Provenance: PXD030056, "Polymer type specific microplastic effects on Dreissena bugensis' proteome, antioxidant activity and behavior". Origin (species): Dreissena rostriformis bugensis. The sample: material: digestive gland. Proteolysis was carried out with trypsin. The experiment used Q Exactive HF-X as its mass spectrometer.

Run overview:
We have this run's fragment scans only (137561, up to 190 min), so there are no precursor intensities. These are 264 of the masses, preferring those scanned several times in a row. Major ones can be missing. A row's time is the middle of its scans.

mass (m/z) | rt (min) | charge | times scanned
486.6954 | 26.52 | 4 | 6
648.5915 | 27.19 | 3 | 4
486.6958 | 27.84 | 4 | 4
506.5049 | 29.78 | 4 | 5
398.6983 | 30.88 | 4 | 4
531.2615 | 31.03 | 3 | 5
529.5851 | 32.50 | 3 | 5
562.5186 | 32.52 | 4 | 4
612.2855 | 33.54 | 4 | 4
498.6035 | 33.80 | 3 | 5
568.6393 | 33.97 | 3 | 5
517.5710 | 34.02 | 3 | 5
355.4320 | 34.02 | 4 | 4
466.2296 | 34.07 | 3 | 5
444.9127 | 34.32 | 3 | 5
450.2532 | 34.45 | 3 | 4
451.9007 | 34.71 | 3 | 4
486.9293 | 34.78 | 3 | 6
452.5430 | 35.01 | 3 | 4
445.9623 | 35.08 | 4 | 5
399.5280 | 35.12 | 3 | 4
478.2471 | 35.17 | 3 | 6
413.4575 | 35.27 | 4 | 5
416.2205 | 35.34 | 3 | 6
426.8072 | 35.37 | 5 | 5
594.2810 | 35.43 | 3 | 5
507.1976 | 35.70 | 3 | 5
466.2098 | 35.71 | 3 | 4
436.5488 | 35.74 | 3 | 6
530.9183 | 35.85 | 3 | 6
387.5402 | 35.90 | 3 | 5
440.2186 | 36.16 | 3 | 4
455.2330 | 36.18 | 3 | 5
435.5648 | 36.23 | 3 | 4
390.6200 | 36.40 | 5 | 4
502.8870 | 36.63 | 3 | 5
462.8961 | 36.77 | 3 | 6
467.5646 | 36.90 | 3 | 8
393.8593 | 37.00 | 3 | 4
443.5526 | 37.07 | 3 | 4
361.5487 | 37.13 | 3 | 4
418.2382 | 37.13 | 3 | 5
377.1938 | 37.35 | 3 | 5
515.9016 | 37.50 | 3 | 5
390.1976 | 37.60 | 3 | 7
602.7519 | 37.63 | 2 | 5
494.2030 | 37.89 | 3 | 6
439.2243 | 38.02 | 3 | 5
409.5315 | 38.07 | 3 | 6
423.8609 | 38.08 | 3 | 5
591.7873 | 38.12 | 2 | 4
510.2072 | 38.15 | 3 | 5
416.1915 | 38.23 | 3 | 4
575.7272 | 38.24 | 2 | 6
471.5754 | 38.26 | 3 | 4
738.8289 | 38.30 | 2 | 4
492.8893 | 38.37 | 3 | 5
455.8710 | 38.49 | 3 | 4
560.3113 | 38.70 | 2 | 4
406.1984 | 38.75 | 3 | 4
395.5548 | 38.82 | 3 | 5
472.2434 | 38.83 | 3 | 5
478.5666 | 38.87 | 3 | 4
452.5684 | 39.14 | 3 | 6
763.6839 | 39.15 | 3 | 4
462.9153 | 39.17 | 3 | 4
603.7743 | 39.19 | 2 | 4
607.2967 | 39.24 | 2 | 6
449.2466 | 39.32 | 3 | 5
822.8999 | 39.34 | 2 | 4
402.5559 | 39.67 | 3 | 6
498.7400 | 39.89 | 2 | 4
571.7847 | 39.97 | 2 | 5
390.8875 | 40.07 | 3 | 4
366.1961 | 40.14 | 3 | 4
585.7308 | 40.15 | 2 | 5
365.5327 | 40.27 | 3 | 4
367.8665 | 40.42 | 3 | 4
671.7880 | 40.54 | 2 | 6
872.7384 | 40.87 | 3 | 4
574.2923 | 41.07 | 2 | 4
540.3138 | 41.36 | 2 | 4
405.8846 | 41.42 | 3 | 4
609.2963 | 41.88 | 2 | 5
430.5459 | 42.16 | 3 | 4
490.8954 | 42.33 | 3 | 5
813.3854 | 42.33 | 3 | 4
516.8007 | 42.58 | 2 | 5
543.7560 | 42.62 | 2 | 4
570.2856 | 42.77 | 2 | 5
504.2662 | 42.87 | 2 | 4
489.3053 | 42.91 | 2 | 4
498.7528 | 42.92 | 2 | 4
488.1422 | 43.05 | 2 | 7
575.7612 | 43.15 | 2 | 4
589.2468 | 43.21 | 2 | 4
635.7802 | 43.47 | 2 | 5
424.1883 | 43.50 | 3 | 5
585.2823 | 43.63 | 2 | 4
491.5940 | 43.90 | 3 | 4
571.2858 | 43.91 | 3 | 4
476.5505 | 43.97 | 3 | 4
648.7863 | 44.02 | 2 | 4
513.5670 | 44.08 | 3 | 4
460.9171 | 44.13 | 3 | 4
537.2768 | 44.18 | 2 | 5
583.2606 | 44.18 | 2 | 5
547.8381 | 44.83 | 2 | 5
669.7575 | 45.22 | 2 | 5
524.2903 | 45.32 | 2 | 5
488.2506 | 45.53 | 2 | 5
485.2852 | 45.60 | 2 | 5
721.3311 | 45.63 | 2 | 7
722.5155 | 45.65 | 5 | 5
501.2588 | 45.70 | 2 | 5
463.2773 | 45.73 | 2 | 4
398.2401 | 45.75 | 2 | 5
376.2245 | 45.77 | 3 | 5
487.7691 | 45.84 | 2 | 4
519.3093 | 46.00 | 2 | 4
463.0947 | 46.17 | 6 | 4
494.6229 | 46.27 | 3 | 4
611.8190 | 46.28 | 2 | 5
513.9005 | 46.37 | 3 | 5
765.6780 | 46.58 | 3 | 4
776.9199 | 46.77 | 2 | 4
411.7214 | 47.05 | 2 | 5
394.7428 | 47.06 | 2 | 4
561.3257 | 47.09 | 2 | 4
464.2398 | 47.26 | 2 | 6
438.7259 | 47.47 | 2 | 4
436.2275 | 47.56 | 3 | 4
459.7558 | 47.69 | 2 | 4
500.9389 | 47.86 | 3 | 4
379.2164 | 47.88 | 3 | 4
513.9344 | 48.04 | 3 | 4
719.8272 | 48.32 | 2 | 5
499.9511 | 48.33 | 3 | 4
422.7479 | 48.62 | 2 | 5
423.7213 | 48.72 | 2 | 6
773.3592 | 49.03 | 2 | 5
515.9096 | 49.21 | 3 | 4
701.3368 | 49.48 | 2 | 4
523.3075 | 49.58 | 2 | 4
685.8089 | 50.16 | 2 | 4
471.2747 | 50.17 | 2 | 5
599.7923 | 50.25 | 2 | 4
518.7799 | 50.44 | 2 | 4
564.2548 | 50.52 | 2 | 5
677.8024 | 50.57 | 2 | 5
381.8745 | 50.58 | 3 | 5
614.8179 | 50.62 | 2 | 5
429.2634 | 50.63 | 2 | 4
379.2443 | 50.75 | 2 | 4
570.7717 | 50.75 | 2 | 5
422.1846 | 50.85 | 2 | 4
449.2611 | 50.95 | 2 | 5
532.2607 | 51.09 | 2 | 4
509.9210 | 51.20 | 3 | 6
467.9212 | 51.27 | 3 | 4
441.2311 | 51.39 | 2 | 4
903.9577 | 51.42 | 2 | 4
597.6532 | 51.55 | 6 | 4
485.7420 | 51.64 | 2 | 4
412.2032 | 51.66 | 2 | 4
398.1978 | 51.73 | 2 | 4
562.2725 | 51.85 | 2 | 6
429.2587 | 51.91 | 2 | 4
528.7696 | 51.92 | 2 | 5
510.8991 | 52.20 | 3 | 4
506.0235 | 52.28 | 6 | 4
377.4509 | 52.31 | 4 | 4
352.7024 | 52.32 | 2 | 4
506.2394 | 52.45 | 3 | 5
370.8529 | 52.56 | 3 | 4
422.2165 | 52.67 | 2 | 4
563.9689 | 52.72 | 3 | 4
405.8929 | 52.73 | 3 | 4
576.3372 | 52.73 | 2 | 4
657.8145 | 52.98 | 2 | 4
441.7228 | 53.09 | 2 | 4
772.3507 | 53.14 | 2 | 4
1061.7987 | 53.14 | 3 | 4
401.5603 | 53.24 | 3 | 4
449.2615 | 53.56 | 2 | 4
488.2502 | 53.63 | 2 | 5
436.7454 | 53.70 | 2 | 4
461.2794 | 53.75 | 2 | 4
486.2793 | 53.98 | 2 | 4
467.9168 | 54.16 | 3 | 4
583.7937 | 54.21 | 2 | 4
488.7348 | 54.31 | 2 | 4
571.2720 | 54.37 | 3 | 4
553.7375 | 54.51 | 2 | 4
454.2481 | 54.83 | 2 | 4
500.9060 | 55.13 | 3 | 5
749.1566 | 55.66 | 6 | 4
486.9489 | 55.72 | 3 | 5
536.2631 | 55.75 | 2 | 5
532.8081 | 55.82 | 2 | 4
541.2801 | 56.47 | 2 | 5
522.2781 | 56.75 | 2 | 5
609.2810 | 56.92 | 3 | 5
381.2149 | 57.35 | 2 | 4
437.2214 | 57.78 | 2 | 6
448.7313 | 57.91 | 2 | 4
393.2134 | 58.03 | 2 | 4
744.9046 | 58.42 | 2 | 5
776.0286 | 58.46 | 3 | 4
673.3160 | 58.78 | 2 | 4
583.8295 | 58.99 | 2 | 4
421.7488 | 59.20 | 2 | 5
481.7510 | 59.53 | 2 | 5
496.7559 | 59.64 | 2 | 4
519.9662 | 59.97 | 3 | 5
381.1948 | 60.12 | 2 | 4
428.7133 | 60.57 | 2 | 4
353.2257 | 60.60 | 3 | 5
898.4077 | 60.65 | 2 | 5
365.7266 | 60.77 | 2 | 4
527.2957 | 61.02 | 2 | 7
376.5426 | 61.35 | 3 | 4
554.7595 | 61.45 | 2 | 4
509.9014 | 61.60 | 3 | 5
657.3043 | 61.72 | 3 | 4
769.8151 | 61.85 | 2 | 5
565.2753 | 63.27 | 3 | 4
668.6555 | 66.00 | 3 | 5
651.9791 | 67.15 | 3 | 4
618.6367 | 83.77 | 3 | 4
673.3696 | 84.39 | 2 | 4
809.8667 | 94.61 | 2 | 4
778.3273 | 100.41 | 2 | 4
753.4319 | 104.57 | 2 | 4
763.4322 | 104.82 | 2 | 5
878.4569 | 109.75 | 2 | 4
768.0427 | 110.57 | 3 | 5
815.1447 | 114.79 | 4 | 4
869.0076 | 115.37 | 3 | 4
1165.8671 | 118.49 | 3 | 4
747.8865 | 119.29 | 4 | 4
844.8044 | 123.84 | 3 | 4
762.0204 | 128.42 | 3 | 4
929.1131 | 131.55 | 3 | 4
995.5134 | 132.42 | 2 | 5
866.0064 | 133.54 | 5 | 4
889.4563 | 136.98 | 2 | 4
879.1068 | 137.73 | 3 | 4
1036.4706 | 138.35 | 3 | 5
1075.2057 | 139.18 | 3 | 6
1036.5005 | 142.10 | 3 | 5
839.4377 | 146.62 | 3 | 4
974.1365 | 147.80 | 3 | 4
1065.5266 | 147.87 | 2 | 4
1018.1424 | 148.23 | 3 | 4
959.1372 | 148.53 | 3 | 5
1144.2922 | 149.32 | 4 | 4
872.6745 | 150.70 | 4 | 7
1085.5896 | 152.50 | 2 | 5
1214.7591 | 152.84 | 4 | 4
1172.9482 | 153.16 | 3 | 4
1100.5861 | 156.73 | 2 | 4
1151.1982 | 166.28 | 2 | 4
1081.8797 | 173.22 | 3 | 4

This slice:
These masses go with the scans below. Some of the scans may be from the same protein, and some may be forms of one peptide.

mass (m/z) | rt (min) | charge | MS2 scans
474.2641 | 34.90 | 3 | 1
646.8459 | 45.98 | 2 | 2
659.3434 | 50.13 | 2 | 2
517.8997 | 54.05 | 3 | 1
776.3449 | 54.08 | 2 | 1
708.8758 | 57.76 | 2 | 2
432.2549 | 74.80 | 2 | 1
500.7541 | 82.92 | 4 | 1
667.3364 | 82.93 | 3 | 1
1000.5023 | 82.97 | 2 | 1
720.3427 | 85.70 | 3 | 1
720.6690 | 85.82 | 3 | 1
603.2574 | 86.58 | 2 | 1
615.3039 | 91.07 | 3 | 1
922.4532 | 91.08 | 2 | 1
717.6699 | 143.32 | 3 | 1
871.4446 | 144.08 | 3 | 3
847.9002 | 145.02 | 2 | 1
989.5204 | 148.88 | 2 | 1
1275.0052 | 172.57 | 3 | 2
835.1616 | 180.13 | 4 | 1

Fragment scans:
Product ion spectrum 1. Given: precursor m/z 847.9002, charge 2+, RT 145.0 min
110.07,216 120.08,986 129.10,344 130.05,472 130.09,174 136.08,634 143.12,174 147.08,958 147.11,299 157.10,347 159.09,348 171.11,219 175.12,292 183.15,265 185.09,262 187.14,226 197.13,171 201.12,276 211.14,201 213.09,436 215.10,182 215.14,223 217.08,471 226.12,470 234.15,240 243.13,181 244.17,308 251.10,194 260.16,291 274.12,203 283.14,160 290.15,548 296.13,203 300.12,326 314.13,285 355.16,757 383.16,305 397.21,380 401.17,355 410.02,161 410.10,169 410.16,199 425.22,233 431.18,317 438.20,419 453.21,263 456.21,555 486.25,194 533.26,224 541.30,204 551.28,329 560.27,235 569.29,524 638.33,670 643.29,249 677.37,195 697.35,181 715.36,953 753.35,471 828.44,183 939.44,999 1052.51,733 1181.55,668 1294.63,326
Interpretation: SPDTLELWDAFSGTR
Match probability: 99%
Not ruled out: nothing close
From: WD repeat-containing protein 11 (DPMN_168987, A0A9D4F1S3, Dreissena polymorpha)
Peak assignments:
  120.08 Imm-F
  157.10 a2
  159.09 Imm-W
  175.12 y1
  185.09 b2
  296.13 int PDT-H2O
  300.12 b3
  314.13 int PDT
  383.16 b4-H2O
  401.17 b4
  638.33 y6
  643.29 b6
  753.35 y7
  939.44 y8
  1052.51 y9
  1181.55 y10
  1294.63 y11

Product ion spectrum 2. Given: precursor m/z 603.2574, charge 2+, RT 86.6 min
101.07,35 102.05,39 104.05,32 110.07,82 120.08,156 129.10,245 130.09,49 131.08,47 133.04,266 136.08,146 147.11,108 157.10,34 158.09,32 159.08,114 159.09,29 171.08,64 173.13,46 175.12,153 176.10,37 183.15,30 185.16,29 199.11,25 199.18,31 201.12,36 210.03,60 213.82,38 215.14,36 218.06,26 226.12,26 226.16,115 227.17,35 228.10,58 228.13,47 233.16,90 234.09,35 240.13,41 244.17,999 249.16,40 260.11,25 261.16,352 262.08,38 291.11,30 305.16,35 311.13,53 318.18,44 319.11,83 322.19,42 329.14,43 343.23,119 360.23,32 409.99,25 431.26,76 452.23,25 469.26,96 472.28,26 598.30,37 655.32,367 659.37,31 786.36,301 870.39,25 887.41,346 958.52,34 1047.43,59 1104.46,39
Interpretation: not identified

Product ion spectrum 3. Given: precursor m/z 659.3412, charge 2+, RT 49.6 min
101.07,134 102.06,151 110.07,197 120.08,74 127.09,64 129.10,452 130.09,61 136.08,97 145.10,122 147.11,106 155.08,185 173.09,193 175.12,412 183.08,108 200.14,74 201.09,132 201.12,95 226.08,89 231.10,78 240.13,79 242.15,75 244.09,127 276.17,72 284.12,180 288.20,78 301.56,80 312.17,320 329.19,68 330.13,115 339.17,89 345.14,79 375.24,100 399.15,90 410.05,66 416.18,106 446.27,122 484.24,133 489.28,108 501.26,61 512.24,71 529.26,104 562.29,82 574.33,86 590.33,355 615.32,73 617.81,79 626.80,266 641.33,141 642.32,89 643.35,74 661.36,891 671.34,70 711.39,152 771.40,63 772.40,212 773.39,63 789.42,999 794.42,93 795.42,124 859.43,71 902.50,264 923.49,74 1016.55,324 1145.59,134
Interpretation: ATENLQATNSIR
Match probability: 99%
Not ruled out: nothing close
From: 14-3-3 domain-containing protein (DPMN_062437, A0A9D4C8W1, Dreissena polymorpha)
Peak assignments:
  101.07 Imm-Q
  102.06 Imm-E
  145.10 a2
  155.08 b2-H2O
  173.09 b2
  175.12 y1
  201.12 int SI
  226.08 int EN-H2O
  231.10 int TE
  242.15 int LQ
  244.09 int EN
  284.12 b3-H2O
  288.20 y2
  345.14 int TEN
  375.24 y3
  399.15 b4-NH3
  416.18 b4
  489.28 y4
  501.26 a5
  512.24 b5-NH3
  529.26 b5
  590.33 y5
  615.32 y11-NH3^2+
  643.35 y6-H2O
  661.36 y6
  771.40 y7-H2O
  772.40 y7-NH3
  789.42 y7
  902.50 y8
  1016.55 y9
  1145.59 y10

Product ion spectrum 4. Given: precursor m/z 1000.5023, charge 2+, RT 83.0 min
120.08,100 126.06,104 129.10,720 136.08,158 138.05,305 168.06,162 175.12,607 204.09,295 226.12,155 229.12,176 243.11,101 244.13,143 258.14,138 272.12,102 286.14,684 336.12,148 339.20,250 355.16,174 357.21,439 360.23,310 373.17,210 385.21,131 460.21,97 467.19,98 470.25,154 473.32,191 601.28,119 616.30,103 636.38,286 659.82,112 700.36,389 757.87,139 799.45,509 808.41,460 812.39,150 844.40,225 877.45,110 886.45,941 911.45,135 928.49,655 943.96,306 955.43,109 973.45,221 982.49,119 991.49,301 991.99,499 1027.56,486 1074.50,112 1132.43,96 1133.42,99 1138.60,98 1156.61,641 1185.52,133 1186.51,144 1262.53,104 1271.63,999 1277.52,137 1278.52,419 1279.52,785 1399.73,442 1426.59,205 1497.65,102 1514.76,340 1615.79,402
Interpretation: IDGVTDKDETE[Methyl]FYLGKR
Match probability: 85%
Not ruled out: nothing close
From: Large ribosomal subunit protein eL33 (DPMN_140198, A0A9D4G7Q7, Dreissena polymorpha)
Peak assignments:
  120.08 Imm-F
  136.08 Imm-Y
  175.12 y1
  229.12 b2
  244.13 int DK
  258.14 a3
  272.12 int DGV
  286.14 b3
  355.16 int KDE-H2O
  357.21 a4
  360.23 y3
  373.17 int KDE
  385.21 b4
  460.21 int TDKD
  473.32 y4
  601.28 b6
  636.38 y5
  700.36 y11^2+
  757.87 y12^2+
  808.41 y13^2+
  812.39 b14-NH3^2+
  844.40 b8
  877.45 y15-H2O^2+
  886.45 y15^2+
  943.96 y16^2+
  955.43 b9-H2O
  973.45 b9
  991.49 precursor-H2O^2+
  991.99 precursor-NH3^2+
  1027.56 y8
  1074.50 b10
  1138.60 y9-H2O
  1156.61 y9
  1271.63 y10
  1399.73 y11
  1514.76 y12
  1615.79 y13

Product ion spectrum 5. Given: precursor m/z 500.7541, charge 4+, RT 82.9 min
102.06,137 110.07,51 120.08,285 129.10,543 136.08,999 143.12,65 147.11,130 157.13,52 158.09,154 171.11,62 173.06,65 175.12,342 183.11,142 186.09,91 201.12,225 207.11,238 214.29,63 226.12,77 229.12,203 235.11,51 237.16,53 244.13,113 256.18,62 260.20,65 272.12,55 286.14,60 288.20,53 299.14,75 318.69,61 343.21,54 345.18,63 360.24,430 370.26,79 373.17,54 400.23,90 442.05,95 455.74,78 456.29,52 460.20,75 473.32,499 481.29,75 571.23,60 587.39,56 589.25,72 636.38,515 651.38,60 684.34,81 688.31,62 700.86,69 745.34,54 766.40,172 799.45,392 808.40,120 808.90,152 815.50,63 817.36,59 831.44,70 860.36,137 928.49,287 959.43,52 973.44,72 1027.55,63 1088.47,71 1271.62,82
The same neutral mass as scan 4, in a different charge state and at about the same time. The peaks in common include that scan's b9, y1, y3, y4, y5, y8, y10 and y13^2+.
Interpretation: IDGVTDKDETE[Methyl]FYLGKR
Match probability: 75%
Not ruled out: IDGVTDKD[Methyl]ETEFYLGKR (5%)
From: Large ribosomal subunit protein eL33 (DPMN_140198, A0A9D4G7Q7, Dreissena polymorpha), if the peptide is right
Peak assignments, assuming the first:
  102.06 Imm-E
  120.08 Imm-F
  136.08 Imm-Y
  143.12 int LG-CO
  158.09 y1-NH3
  171.11 int LG
  173.06 int DG
  175.12 y1
  201.12 a2
  229.12 b2
  237.16 y4^2+
  244.13 int DK
  272.12 int DGV
  286.14 b3
  318.69 y5^2+
  343.21 y3-NH3
  345.18 int TDK
  360.24 y3
  373.17 int KDE
  456.29 y4-NH3
  460.20 int TDKD
  473.32 y4
  636.38 y5
  808.40 y13^2+
  808.90 y13^2+ M+1
  973.44 b9
  1027.55 y8
  1271.62 y10

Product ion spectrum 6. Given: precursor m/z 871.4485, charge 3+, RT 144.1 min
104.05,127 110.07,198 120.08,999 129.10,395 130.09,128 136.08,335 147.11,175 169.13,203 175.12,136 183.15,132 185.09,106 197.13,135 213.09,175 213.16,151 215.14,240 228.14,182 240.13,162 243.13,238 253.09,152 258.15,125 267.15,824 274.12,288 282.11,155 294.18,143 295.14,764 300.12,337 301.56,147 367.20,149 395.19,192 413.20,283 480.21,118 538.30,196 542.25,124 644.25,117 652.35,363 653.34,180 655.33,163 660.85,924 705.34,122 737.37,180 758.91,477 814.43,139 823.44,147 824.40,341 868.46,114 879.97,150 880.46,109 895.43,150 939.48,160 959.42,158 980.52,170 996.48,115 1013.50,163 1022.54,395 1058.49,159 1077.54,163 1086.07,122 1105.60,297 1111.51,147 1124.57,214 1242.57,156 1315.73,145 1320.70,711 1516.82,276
Interpretation: FFFPDSIIEPVPVGQASKDYLSR
Match probability: 99%
Not ruled out: nothing close
From: Nucleoside diphosphate kinase homolog 5 (DPMN_034541, A0A9D4M722, Dreissena polymorpha)
Peak assignments:
  120.08 Imm-F
  136.08 Imm-Y
  169.13 int PV-CO
  175.12 y1
  185.09 int PD-CO
  197.13 int PV
  213.09 int PD
  215.14 int IE-CO
  243.13 int IE
  267.15 a2
  282.11 int PDS-H2O
  294.18 int PVP
  295.14 b2
  300.12 int PDS
  413.20 int PDSI
  538.30 y4
  655.33 int PDSIIE
  660.85 y12^2+
  758.91 y14^2+
  814.43 y15-H2O^2+
  823.44 y15^2+
  868.46 y7
  879.97 y16^2+
  939.48 y8
  980.52 b18^2+
  1086.07 y20^2+
  1124.57 y10
  1320.70 y12
  1516.82 y14

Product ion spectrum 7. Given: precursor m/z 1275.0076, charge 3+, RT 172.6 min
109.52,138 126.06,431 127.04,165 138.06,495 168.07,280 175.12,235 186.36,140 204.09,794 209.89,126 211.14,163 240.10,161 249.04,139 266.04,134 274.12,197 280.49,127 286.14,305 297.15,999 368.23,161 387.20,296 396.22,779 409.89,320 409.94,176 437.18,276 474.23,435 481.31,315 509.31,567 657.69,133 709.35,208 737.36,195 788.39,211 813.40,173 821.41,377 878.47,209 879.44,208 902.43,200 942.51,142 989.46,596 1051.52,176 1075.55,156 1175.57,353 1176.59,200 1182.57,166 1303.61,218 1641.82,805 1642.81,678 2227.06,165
Interpretation: no confident match

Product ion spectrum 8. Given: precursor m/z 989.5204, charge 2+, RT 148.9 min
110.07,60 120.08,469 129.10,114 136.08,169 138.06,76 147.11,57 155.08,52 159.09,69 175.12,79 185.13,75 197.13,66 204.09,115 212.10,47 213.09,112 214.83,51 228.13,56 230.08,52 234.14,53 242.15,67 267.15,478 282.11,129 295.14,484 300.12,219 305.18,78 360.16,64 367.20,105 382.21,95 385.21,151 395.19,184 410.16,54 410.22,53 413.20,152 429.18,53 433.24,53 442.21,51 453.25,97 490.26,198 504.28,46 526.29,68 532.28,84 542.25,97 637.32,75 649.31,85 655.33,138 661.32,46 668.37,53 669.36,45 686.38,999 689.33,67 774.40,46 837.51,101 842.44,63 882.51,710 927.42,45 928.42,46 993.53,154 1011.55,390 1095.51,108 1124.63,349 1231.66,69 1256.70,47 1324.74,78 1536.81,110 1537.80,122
Relative to scan 6, this peptide measures about 634.30 Da lighter. The peaks in common include that scan's b2. Moved by the same mass: that scan's y8 to 305.18 (y3 here), y10 to 490.26 (y5 here), y12 to 686.38 (y7 here).
Interpretation: FFFPDSIIEPVPVGQASK
Match probability: 99%
Not ruled out: nothing close
From: Nucleoside diphosphate kinase homolog 5 (DPMN_034541, A0A9D4M722, Dreissena polymorpha)
Peak assignments:
  120.08 Imm-F
  129.10 y1-H2O
  147.11 y1
  197.13 int PV
  213.09 int PD
  234.14 y2
  267.15 a2
  282.11 int PDS-H2O
  295.14 b2
  300.12 int PDS
  305.18 y3
  360.16 int FPD
  382.21 int PVGQ
  413.20 int PDSI
  433.24 y4
  442.21 b3
  453.25 int PVGQA
  490.26 y5
  526.29 int PDSII
  655.33 int PDSIIE
  668.37 y7-H2O
  669.36 y7-NH3
  686.38 y7
  842.44 y16^2+
  882.51 y9
  993.53 y10-H2O
  1011.55 y10
  1124.63 y11
  1324.74 y13
  1536.81 y15
  1537.80 y15 M+1

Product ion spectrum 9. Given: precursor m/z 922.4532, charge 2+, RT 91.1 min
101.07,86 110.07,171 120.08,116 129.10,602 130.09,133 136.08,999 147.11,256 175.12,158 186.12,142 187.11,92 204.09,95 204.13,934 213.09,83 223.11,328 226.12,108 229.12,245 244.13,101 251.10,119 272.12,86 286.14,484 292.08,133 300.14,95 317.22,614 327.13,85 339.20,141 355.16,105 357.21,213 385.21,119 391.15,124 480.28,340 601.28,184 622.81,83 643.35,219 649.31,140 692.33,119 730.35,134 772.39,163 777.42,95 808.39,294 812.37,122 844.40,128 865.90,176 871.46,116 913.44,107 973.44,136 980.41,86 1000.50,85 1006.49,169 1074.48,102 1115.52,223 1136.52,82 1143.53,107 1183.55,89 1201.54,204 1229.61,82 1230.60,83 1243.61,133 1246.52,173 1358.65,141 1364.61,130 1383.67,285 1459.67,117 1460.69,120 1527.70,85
Against scan 4, the neutral mass is about 156.10 Da lighter. The peaks in common include that scan's b2, b3, b4, b6, b8, b9 and b10. Shifted by that mass: scan 4's y3 to 204.13 (y2 here), y4 to 317.22 (y3 here), y5 to 480.28 (y4 here), y8 to 871.46 (y7 here), y9 to 1000.50 (y8 here).
Interpretation: IDGVTDKDETE[Methyl]FYLGK
Match probability: 85%
Not ruled out: nothing close
From: Large ribosomal subunit protein eL33 (DPMN_140198, A0A9D4G7Q7, Dreissena polymorpha)
Peak assignments:
  120.08 Imm-F
  129.10 y1-H2O
  130.09 y1-NH3
  136.08 Imm-Y
  147.11 y1
  186.12 y2-H2O
  187.11 y2-NH3
  204.13 y2
  229.12 b2
  244.13 int DK
  272.12 int DGV
  286.14 b3
  317.22 y3
  357.21 a4
  385.21 b4
  480.28 y4
  601.28 b6
  730.35 y12^2+
  808.39 y14^2+
  812.37 b14-NH3^2+
  844.40 b8
  865.90 y15^2+
  871.46 y7
  913.44 precursor-H2O^2+
  973.44 b9
  1000.50 y8
  1074.48 b10
  1115.52 y9
  1243.61 y10
  1358.65 y11
  1364.61 b12
  1459.67 y12
  1460.69 y12 M+1
  1527.70 b13

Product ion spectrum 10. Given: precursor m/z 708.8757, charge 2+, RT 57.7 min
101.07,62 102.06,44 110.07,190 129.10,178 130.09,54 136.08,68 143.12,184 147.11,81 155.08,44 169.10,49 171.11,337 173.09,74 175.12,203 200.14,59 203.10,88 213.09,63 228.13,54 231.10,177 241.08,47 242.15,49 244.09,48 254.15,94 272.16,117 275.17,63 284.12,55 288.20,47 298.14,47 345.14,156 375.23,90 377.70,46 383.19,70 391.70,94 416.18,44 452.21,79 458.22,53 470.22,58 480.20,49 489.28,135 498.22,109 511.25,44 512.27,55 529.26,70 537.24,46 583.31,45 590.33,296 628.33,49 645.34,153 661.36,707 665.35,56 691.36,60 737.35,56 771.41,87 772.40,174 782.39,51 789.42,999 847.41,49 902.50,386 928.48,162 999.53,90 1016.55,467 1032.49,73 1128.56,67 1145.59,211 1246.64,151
Compared with scan 3, this peptide measures about 99.07 Da heavier. The peaks in common include that scan's y3, y4, y5, y6, y7, y8, y9 and y10. Moved by the same mass: that scan's b2 to 272.16 (b3 here), b5 to 628.33 (b6 here).
Interpretation: VATENLQATNSIR
Match probability: 99%
Not ruled out: nothing close
From: 14-3-3 domain-containing protein (DPMN_062437, A0A9D4C8W1, Dreissena polymorpha)
Peak assignments:
  101.07 Imm-Q
  102.06 Imm-E
  143.12 a2
  155.08 int AT-H2O
  171.11 b2
  173.09 int AT
  175.12 y1
  200.14 int NL-CO
  203.10 int TE-CO
  213.09 int TE-H2O
  228.13 int NL
  231.10 int TE
  242.15 int LQ
  244.09 int EN
  254.15 b3-H2O
  272.16 b3
  288.20 y2
  345.14 int TEN
  375.23 y3
  383.19 b4-H2O
  416.18 int ATEN
  458.22 int TENL
  489.28 y4
  498.22 b5-NH3
  590.33 y5
  628.33 b6
  661.36 y6
  771.41 y7-H2O
  772.40 y7-NH3
  789.42 y7
  902.50 y8
  928.48 b9
  999.53 y9-NH3
  1016.55 y9
  1128.56 y10-NH3
  1145.59 y10
  1246.64 y11

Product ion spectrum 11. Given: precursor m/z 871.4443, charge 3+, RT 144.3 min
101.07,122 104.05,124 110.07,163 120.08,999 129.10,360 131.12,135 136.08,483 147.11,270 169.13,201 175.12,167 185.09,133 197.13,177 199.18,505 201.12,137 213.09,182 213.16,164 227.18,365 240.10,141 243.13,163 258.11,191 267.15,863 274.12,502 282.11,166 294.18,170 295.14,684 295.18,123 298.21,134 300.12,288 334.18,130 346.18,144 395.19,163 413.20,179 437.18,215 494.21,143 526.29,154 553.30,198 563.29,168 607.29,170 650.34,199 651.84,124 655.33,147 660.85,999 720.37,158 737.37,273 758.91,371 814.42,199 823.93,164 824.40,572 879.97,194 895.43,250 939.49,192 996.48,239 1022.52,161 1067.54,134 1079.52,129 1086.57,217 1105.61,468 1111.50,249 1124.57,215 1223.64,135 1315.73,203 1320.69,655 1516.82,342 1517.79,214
The same precursor as scan 6 and at about the same time. Recurring here: that scan's y1, y8, y10, y12, y12^2+, y14, y14^2+ and y16^2+.
Interpretation: FFFPDSIIEPVPVGQASKDYLSR
Match probability: 90%
Not ruled out: nothing close
From: Nucleoside diphosphate kinase homolog 5 (DPMN_034541, A0A9D4M722, Dreissena polymorpha)
Peak assignments:
  101.07 Imm-Q
  120.08 Imm-F
  136.08 Imm-Y
  175.12 y1
  267.15 a2
  282.11 int PDS-H2O
  294.18 int PVP
  295.14 b2
  300.12 int PDS
  413.20 int PDSI
  526.29 int PDSII
  651.84 y12-H2O^2+
  655.33 int PDSIIE
  660.85 y12^2+
  758.91 y14^2+
  814.42 y15-H2O^2+
  879.97 y16^2+
  939.49 y8
  1067.54 y9
  1124.57 y10
  1223.64 y11
  1320.69 y12
  1516.82 y14

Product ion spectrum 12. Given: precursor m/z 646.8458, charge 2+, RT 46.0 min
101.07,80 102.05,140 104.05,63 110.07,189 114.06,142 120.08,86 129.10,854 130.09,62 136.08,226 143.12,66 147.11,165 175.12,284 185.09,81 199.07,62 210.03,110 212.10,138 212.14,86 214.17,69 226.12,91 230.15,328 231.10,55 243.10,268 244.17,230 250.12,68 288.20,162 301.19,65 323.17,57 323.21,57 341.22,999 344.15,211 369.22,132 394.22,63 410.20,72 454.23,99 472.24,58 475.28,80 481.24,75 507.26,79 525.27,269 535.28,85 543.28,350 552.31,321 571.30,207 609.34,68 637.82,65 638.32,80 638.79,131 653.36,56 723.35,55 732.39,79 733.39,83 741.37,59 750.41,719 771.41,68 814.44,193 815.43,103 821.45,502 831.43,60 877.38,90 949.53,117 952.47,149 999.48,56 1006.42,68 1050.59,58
Interpretation: [Acetyl]-AETKAPTPNPPK
Match probability: 99%
Not ruled out: nothing close
From: Large ribosomal subunit protein eL33 (DPMN_140198, A0A9D4G7Q7, Dreissena polymorpha)
Peak assignments:
  102.05 Imm-E
  114.06 b1
  129.10 y1-H2O
  130.09 y1-NH3
  147.11 y1
  212.10 int PN
  212.14 int TK-H2O
  230.15 int TK
  231.10 int ET
  243.10 b2
  244.17 y2
  301.19 int TKA
  323.21 y3-H2O
  341.22 y3
  344.15 b3
  410.20 int PTPN
  454.23 b4-H2O
  472.24 b4
  475.28 y9^2+
  507.26 int PTPNP
  525.27 b10^2+
  535.28 y5-NH3
  543.28 b5
  552.31 y5
  653.36 y6
  733.39 y7-NH3
  741.37 b7
  750.41 y7
  821.45 y8
  949.53 y9
  952.47 b9
  1050.59 y10

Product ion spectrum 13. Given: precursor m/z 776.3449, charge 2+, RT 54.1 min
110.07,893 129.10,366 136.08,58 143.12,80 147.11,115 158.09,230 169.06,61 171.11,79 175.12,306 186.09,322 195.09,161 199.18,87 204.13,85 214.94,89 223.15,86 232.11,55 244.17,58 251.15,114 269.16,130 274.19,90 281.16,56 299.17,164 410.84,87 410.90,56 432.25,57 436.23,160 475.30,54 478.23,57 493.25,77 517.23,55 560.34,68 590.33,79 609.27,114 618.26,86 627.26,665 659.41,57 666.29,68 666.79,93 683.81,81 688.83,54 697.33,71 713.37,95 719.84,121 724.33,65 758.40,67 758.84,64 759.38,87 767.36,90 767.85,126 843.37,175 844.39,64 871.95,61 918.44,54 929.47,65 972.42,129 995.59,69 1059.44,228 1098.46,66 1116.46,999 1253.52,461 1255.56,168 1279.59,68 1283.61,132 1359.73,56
Interpretation: NALHGSESFMSSER
Match probability: 99%
Not ruled out: nothing close
From: Nucleoside diphosphate kinase homolog 5 (DPMN_034541, A0A9D4M722, Dreissena polymorpha)
Peak assignments:
  110.07 Imm-H
  158.09 a2
  169.06 b2-NH3
  175.12 y1
  186.09 b2
  195.09 int HG
  223.15 int LH-CO
  251.15 int LH
  281.16 b3-H2O
  299.17 b3
  436.23 b4
  478.23 y4
  493.25 b5
  609.27 y5
  618.26 y11-H2O^2+
  627.26 y11^2+
  683.81 y12^2+
  843.37 y7
  972.42 y8
  1059.44 y9
  1098.46 y10-H2O
  1116.46 y10
  1253.52 y11

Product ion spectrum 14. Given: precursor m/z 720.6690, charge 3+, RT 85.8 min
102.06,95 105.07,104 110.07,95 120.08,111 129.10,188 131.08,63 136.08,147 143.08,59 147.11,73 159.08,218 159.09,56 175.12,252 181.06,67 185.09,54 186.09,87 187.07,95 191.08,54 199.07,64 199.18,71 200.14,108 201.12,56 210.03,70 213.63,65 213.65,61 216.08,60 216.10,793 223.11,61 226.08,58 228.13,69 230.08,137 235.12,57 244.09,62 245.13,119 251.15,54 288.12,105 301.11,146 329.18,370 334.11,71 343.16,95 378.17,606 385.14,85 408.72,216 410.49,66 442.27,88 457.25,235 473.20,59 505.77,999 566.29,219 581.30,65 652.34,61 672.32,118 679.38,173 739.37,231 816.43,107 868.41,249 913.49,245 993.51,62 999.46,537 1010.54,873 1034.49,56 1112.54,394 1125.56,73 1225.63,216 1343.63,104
Interpretation: TGENADNISMDPPHIYVER isolated at M+2
Match probability: 98%
Not ruled out: nothing close
From: Nucleoside diphosphate kinase homolog 5 (DPMN_034541, A0A9D4M722, Dreissena polymorpha)
Peak assignments:
  102.06 Imm-E
  110.07 Imm-H
  131.08 a2
  136.08 Imm-Y
  159.08 b2
  175.12 y1
  186.09 int NA
  187.07 int GE
  200.14 int NI-CO
  201.12 int IS
  216.10 int EN-CO
  226.08 int EN-H2O
  228.13 int NI
  230.08 int DN
  235.12 int PH
  244.09 int EN
  251.15 int HI
  288.12 b3
  301.11 int GEN
  334.11 int SMD
  343.16 int DNI
  385.14 b4-NH3
  408.72 y6^2+
  457.25 y7^2+
  473.20 b5
  505.77 y8^2+
  566.29 y4
  672.32 y11^2+
  679.38 y5
  739.37 int PHIYVE
  816.43 y6
  913.49 y7
  993.51 y8-NH3
  1010.54 y8
  1125.56 y9
  1343.63 y11

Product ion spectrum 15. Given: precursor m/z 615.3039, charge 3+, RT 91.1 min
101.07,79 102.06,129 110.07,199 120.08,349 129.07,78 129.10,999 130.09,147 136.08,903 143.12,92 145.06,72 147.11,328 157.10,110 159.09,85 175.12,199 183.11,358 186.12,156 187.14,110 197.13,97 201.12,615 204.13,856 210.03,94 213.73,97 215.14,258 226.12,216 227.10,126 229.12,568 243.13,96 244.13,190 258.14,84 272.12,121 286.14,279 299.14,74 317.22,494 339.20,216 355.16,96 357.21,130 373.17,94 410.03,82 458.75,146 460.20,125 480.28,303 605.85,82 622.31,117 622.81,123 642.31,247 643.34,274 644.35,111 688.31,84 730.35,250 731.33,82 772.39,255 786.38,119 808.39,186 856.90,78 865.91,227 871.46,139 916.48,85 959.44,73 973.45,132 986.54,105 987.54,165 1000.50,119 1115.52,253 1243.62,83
Same neutral mass as scan 9, in a different charge state and at about the same time. The peaks in common include that scan's y4, y7, y8, y9, y10, y12^2+, y14^2+ and y15^2+.
Interpretation: IDGVTDKDETE[Methyl]FYLGK
Match probability: 85%
Not ruled out: nothing close
From: Large ribosomal subunit protein eL33 (DPMN_140198, A0A9D4G7Q7, Dreissena polymorpha)
Peak assignments:
  102.06 Imm-E
  120.08 Imm-F
  129.10 y1-H2O
  130.09 y1-NH3
  136.08 Imm-Y
  147.11 y1
  157.10 int GV
  186.12 y2-H2O
  201.12 a2
  204.13 y2
  229.12 b2
  244.13 int DK
  258.14 a3
  272.12 int DGV
  286.14 b3
  317.22 y3
  355.16 int KDE-H2O
  373.17 int KDE
  460.20 int TDKD
  480.28 y4
  622.31 y10^2+
  622.81 y10^2+ M+1
  730.35 y12^2+
  808.39 y14^2+
  856.90 y15-H2O^2+
  865.91 y15^2+
  871.46 y7
  973.45 b9
  1000.50 y8
  1115.52 y9
  1243.62 y10

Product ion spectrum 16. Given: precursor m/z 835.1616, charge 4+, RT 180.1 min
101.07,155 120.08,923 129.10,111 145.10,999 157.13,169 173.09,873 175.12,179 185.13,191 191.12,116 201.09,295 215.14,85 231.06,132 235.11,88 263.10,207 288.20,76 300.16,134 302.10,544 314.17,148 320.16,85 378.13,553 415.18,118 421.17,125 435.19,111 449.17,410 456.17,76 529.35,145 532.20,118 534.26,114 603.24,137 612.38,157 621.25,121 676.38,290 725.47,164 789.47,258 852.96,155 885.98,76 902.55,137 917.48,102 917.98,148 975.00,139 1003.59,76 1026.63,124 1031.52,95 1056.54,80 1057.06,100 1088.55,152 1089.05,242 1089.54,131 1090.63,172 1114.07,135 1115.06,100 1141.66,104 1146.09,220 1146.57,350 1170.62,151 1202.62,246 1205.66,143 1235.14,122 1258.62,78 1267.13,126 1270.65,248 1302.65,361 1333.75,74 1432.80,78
Interpretation: TAFDDAIAELDNLDEHAYKDSTLIM[Oxidation]QLLR
Match probability: 99%
Not ruled out: nothing close
From: 14-3-3 domain-containing protein (DPMN_062437, A0A9D4C8W1, Dreissena polymorpha)
Peak assignments:
  101.07 Imm-Q
  120.08 Imm-F
  145.10 a2
  157.13 int AI-CO
  173.09 b2
  175.12 y1
  185.13 int AI
  201.09 int AE
  215.14 int TL
  231.06 int DD
  235.11 int AY
  263.10 int FD
  288.20 y2
  300.16 int DAI
  302.10 int DDA
  314.17 int IAE
  320.16 b3
  378.13 int FDD
  415.18 int DDAI
  435.19 b4
  449.17 int AFDD
  529.35 y4
  532.20 b5-H2O
  603.24 b6-H2O
  612.38 y5-CH4SO
  621.25 b6
  676.38 y5
  725.47 y6-CH4SO
  789.47 y6
  852.96 y14^2+
  902.55 y7
  917.48 y15^2+
  917.98 y15^2+ M+1
  975.00 y16^2+
  1003.59 y8
  1026.63 y9-CH4SO
  1031.52 y17^2+
  1088.55 y18^2+
  1089.05 y18^2+ M+1
  1090.63 y9
  1114.07 y19-CH4SO^2+
  1141.66 y10-CH4SO
  1146.09 y19^2+
  1170.62 y20-CH4SO^2+
  1202.62 y20^2+
  1205.66 y10
  1235.14 y21-CH4SO^2+
  1258.62 y21-NH3^2+
  1267.13 y21^2+
  1270.65 y22-CH4SO^2+
  1302.65 y22^2+
  1333.75 y11

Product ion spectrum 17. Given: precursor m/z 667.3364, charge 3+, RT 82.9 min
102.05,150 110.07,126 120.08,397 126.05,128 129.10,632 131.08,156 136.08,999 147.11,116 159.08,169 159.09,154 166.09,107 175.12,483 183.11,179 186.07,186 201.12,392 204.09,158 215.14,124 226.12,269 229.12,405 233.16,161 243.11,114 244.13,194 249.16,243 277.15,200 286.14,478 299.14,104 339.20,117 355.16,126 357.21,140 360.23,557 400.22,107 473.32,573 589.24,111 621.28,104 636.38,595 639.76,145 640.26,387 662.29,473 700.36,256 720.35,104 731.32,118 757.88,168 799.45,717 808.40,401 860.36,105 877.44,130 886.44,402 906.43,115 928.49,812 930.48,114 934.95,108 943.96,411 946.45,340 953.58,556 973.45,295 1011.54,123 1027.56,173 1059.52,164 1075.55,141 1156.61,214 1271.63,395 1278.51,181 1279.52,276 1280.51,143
Same neutral mass as scan 4, in a different charge state and at about the same time. Recurring here: that scan's y8, y9, y10, y11^2+, y12^2+, y13^2+, y15^2+ and y16^2+.
Interpretation: IDGVTDKDETE[Methyl]FYLGKR
Match probability: 85%
Not ruled out: nothing close
From: Large ribosomal subunit protein eL33 (DPMN_140198, A0A9D4G7Q7, Dreissena polymorpha)
Peak assignments:
  102.05 Imm-E
  120.08 Imm-F
  136.08 Imm-Y
  175.12 y1
  201.12 a2
  229.12 b2
  244.13 int DK
  249.16 int YL-CO
  277.15 int YL
  286.14 b3
  360.23 y3
  473.32 y4
  636.38 y5
  700.36 y11^2+
  757.88 y12^2+
  808.40 y13^2+
  877.44 y15-H2O^2+
  886.44 y15^2+
  934.95 y16-H2O^2+
  943.96 y16^2+
  973.45 b9
  1027.56 y8
  1156.61 y9
  1271.63 y10

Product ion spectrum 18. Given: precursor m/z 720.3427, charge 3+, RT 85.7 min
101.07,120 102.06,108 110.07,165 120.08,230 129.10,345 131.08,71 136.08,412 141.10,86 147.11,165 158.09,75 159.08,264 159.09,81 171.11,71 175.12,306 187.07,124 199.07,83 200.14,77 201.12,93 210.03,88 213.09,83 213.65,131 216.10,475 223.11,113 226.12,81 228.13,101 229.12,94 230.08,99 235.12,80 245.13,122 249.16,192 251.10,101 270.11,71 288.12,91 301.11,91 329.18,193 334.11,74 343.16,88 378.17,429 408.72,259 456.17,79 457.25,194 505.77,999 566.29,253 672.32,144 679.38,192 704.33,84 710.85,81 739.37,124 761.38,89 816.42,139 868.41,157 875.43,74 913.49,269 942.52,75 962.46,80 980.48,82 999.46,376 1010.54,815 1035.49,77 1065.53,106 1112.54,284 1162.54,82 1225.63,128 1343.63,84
Interpretation: TGENADNISMDPPHIYVER isolated at M+1
Match probability: 80%
Not ruled out: nothing close
From: Nucleoside diphosphate kinase homolog 5 (DPMN_034541, A0A9D4M722, Dreissena polymorpha), if the peptide is right
Peak assignments:
  102.06 Imm-E
  110.07 Imm-H
  131.08 a2
  136.08 Imm-Y
  158.09 y1-NH3
  159.08 b2
  175.12 y1
  187.07 int GE
  200.14 int NI-CO
  201.12 int IS
  213.09 int DP
  228.13 int NI
  229.12 int VE
  230.08 int DN
  235.12 int PH
  270.11 b3-H2O
  288.12 b3
  301.11 int GEN
  334.11 int SMD
  343.16 int DNI
  408.72 y6^2+
  456.17 b5-NH3
  457.25 y7^2+
  505.77 y8^2+
  566.29 y4
  672.32 y11^2+
  679.38 y5
  739.37 int PHIYVE
  913.49 y7
  1010.54 y8
  1343.63 y11

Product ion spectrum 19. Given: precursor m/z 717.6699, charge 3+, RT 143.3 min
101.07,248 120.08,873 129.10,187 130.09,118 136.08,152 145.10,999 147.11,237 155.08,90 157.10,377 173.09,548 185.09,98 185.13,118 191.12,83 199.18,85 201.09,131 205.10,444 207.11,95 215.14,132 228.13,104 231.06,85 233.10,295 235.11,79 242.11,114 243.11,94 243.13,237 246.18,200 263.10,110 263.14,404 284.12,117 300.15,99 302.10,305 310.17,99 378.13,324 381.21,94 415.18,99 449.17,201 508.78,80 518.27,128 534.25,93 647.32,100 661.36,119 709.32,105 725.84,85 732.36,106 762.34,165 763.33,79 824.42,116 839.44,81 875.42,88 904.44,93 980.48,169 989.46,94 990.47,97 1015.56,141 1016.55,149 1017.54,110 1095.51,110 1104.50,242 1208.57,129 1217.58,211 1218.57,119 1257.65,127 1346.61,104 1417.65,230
Relative to scan 16, the neutral mass is about 1186.63 Da lighter. Shared peaks include that scan's b2. Moved by the same mass, divided by the ion's charge: that scan's y11 to 147.11 (y1 here), y22^2+ to 709.32 (y12^2+ here).
Interpretation: TAFDDAIAELDNLDEHAYK
Match probability: 99%
Not ruled out: nothing close
From: 14-3-3 domain-containing protein (DPMN_062437, A0A9D4C8W1, Dreissena polymorpha)
Peak assignments:
  120.08 Imm-F
  129.10 y1-H2O
  130.09 y1-NH3
  136.08 Imm-Y
  145.10 a2
  147.11 y1
  155.08 b2-H2O
  173.09 b2
  185.13 int AI
  201.09 int AE
  207.11 int AY-CO
  215.14 int EL-CO
  228.13 int NL
  231.06 int DD
  235.11 int AY
  243.13 int EL
  263.10 int FD
  300.15 int DAI
  302.10 int DDA
  310.17 y2
  378.13 int FDD
  381.21 y3
  415.18 int DDAI
  449.17 int AFDD
  518.27 y4
  647.32 y5
  709.32 y12^2+
  762.34 y6
  875.42 y7
  989.46 y8
  990.47 y8 M+1
  1104.50 y9
  1217.58 y10
  1346.61 y11
  1417.65 y12

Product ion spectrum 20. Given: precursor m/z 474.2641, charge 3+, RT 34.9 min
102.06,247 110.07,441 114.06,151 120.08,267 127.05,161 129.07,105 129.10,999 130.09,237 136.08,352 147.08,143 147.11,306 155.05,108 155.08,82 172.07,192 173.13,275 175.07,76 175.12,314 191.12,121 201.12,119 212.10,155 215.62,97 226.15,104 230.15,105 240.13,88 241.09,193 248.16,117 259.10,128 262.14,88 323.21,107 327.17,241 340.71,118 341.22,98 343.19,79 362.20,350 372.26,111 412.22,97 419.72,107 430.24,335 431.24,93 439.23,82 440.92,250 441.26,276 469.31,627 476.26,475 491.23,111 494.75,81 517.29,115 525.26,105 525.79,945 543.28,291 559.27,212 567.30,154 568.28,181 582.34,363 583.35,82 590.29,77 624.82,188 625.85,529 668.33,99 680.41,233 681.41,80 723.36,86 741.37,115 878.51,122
Against scan 12, this peptide measures about 128.09 Da heavier. Recurring here: that scan's b1, b5, b7, b10^2+ and y1. Moved by the same mass: scan 12's y2 to 372.26 (y3 here), y3 to 469.31 (y4 here), y5 to 680.41 (y6 here), y7 to 878.51 (y8 here).
Interpretation: [Acetyl]-AETKAPTPNPPKK
Match probability: 99%
Not ruled out: nothing close
From: Large ribosomal subunit protein eL33 (DPMN_140198, A0A9D4G7Q7, Dreissena polymorpha)
Peak assignments:
  102.06 Imm-E
  114.06 b1
  129.10 y1-H2O
  130.09 y1-NH3
  147.11 y1
  323.21 int PPK
  340.71 y6^2+
  372.26 y3
  419.72 b8^2+
  431.24 y8-NH3^2+
  469.31 y4
  525.26 b10^2+
  543.28 b5
  583.35 y5
  680.41 y6
  723.36 b7-H2O
  741.37 b7
  878.51 y8

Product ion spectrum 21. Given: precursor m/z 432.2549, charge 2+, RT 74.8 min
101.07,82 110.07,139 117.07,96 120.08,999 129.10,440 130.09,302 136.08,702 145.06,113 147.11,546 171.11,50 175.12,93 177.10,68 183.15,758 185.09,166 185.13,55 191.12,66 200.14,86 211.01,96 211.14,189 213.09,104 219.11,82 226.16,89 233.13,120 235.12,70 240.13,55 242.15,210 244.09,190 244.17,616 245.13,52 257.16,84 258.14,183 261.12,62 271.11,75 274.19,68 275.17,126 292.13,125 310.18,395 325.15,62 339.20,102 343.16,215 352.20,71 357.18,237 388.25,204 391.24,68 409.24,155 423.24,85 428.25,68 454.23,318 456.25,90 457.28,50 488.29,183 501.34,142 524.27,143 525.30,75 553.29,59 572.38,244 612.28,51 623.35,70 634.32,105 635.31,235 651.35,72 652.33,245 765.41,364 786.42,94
Interpretation: SGFAILQK
Match probability: 99%
Not ruled out: nothing close
From: Nucleoside diphosphate kinase homolog 5 (DPMN_034541, A0A9D4M722, Dreissena polymorpha)
Peak assignments:
  101.07 Imm-Q
  117.07 a2
  120.08 Imm-F
  129.10 y1-H2O
  130.09 y1-NH3
  145.06 b2
  147.11 y1
  257.16 y2-H2O
  258.14 y2-NH3
  275.17 y2
  292.13 b3
  388.25 y3
  501.34 y4
  572.38 y5

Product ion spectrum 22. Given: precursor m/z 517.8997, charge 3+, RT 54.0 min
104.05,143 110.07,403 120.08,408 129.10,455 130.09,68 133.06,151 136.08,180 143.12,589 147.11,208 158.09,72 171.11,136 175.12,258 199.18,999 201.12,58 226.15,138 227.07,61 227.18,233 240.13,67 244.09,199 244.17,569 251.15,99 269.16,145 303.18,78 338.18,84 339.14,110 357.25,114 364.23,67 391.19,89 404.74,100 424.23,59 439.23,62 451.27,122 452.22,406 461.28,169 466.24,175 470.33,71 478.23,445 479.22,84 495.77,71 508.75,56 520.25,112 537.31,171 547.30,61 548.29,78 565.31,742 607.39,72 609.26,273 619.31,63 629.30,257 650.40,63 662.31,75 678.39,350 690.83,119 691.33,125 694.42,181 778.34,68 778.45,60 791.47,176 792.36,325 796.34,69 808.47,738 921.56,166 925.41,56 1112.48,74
The same neutral mass as scan 13, at another charge and at about the same time. Recurring here: that scan's y1, y4 and y5.
Interpretation: NALHGSESFMSSER
Match probability: 90%
Not ruled out: nothing close
From: Nucleoside diphosphate kinase homolog 5 (DPMN_034541, A0A9D4M722, Dreissena polymorpha)
Peak assignments:
  104.05 Imm-M
  110.07 Imm-H
  120.08 Imm-F
  158.09 a2
  175.12 y1
  391.19 y3
  478.23 y4
  609.26 y5
  925.41 b9-H2O

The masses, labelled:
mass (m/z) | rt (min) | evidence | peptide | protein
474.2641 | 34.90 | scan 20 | [Acetyl]-AETKAPTPNPPKK | Large ribosomal subunit protein eL33 (A0A9D4G7Q7)
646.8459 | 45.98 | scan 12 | [Acetyl]-AETKAPTPNPPK | Large ribosomal subunit protein eL33 (A0A9D4G7Q7)
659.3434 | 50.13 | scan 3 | ATENLQATNSIR | 14-3-3 domain-containing protein (A0A9D4C8W1)
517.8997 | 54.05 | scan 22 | NALHGSESFMSSER | Nucleoside diphosphate kinase homolog 5 (A0A9D4M722)
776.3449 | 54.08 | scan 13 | NALHGSESFMSSER | Nucleoside diphosphate kinase homolog 5 (A0A9D4M722)
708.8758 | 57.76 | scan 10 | VATENLQATNSIR | 14-3-3 domain-containing protein (A0A9D4C8W1)
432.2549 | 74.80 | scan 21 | SGFAILQK | Nucleoside diphosphate kinase homolog 5 (A0A9D4M722)
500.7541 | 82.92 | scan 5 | IDGVTDKDETE[Methyl]FYLGKR (uncertain) | Large ribosomal subunit protein eL33 (A0A9D4G7Q7), if the peptide is right
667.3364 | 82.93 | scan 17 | IDGVTDKDETE[Methyl]FYLGKR | Large ribosomal subunit protein eL33 (A0A9D4G7Q7)
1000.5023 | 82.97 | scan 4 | IDGVTDKDETE[Methyl]FYLGKR | Large ribosomal subunit protein eL33 (A0A9D4G7Q7)
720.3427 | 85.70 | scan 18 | TGENADNISMDPPHIYVER isolated at M+1 (uncertain) | Nucleoside diphosphate kinase homolog 5 (A0A9D4M722), if the peptide is right
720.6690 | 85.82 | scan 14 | TGENADNISMDPPHIYVER isolated at M+2 | Nucleoside diphosphate kinase homolog 5 (A0A9D4M722)
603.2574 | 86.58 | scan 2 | no label | -
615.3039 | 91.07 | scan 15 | IDGVTDKDETE[Methyl]FYLGK | Large ribosomal subunit protein eL33 (A0A9D4G7Q7)
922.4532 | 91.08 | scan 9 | IDGVTDKDETE[Methyl]FYLGK | Large ribosomal subunit protein eL33 (A0A9D4G7Q7)
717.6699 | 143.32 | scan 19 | TAFDDAIAELDNLDEHAYK | 14-3-3 domain-containing protein (A0A9D4C8W1)
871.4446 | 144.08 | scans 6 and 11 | FFFPDSIIEPVPVGQASKDYLSR | Nucleoside diphosphate kinase homolog 5 (A0A9D4M722)
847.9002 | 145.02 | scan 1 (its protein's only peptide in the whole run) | SPDTLELWDAFSGTR | WD repeat-containing protein 11 (A0A9D4F1S3) (rests on one peptide)
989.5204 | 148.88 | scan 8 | FFFPDSIIEPVPVGQASK | Nucleoside diphosphate kinase homolog 5 (A0A9D4M722)
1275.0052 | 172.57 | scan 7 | no label | -
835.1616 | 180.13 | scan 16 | TAFDDAIAELDNLDEHAYKDSTLIM[Oxidation]QLLR | 14-3-3 domain-containing protein (A0A9D4C8W1)

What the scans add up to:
- Scans 3, 10, 16 and 19: 4 peptides of 14-3-3 domain-containing protein (DPMN_062437, A0A9D4C8W1, Dreissena polymorpha). These scans cover residues 154-166 and 193-221 of its 237 residues.
- Scans 4, 9, 12, 15, 17 and 20: 4 peptides of Large ribosomal subunit protein eL33 (DPMN_140198, A0A9D4G7Q7, Dreissena polymorpha). These scans cover residues 2-14 and 43-59 of its 124 residues. Scan 5 may belong here too.
- Scans 6, 8, 11, 13, 14, 21 and 22: 5 peptides of Nucleoside diphosphate kinase homolog 5 (DPMN_034541, A0A9D4M722, Dreissena polymorpha). These scans cover residues 2-20, 43-50, 130-143 and 147-169 of its 218 residues. Scan 18 may belong here too.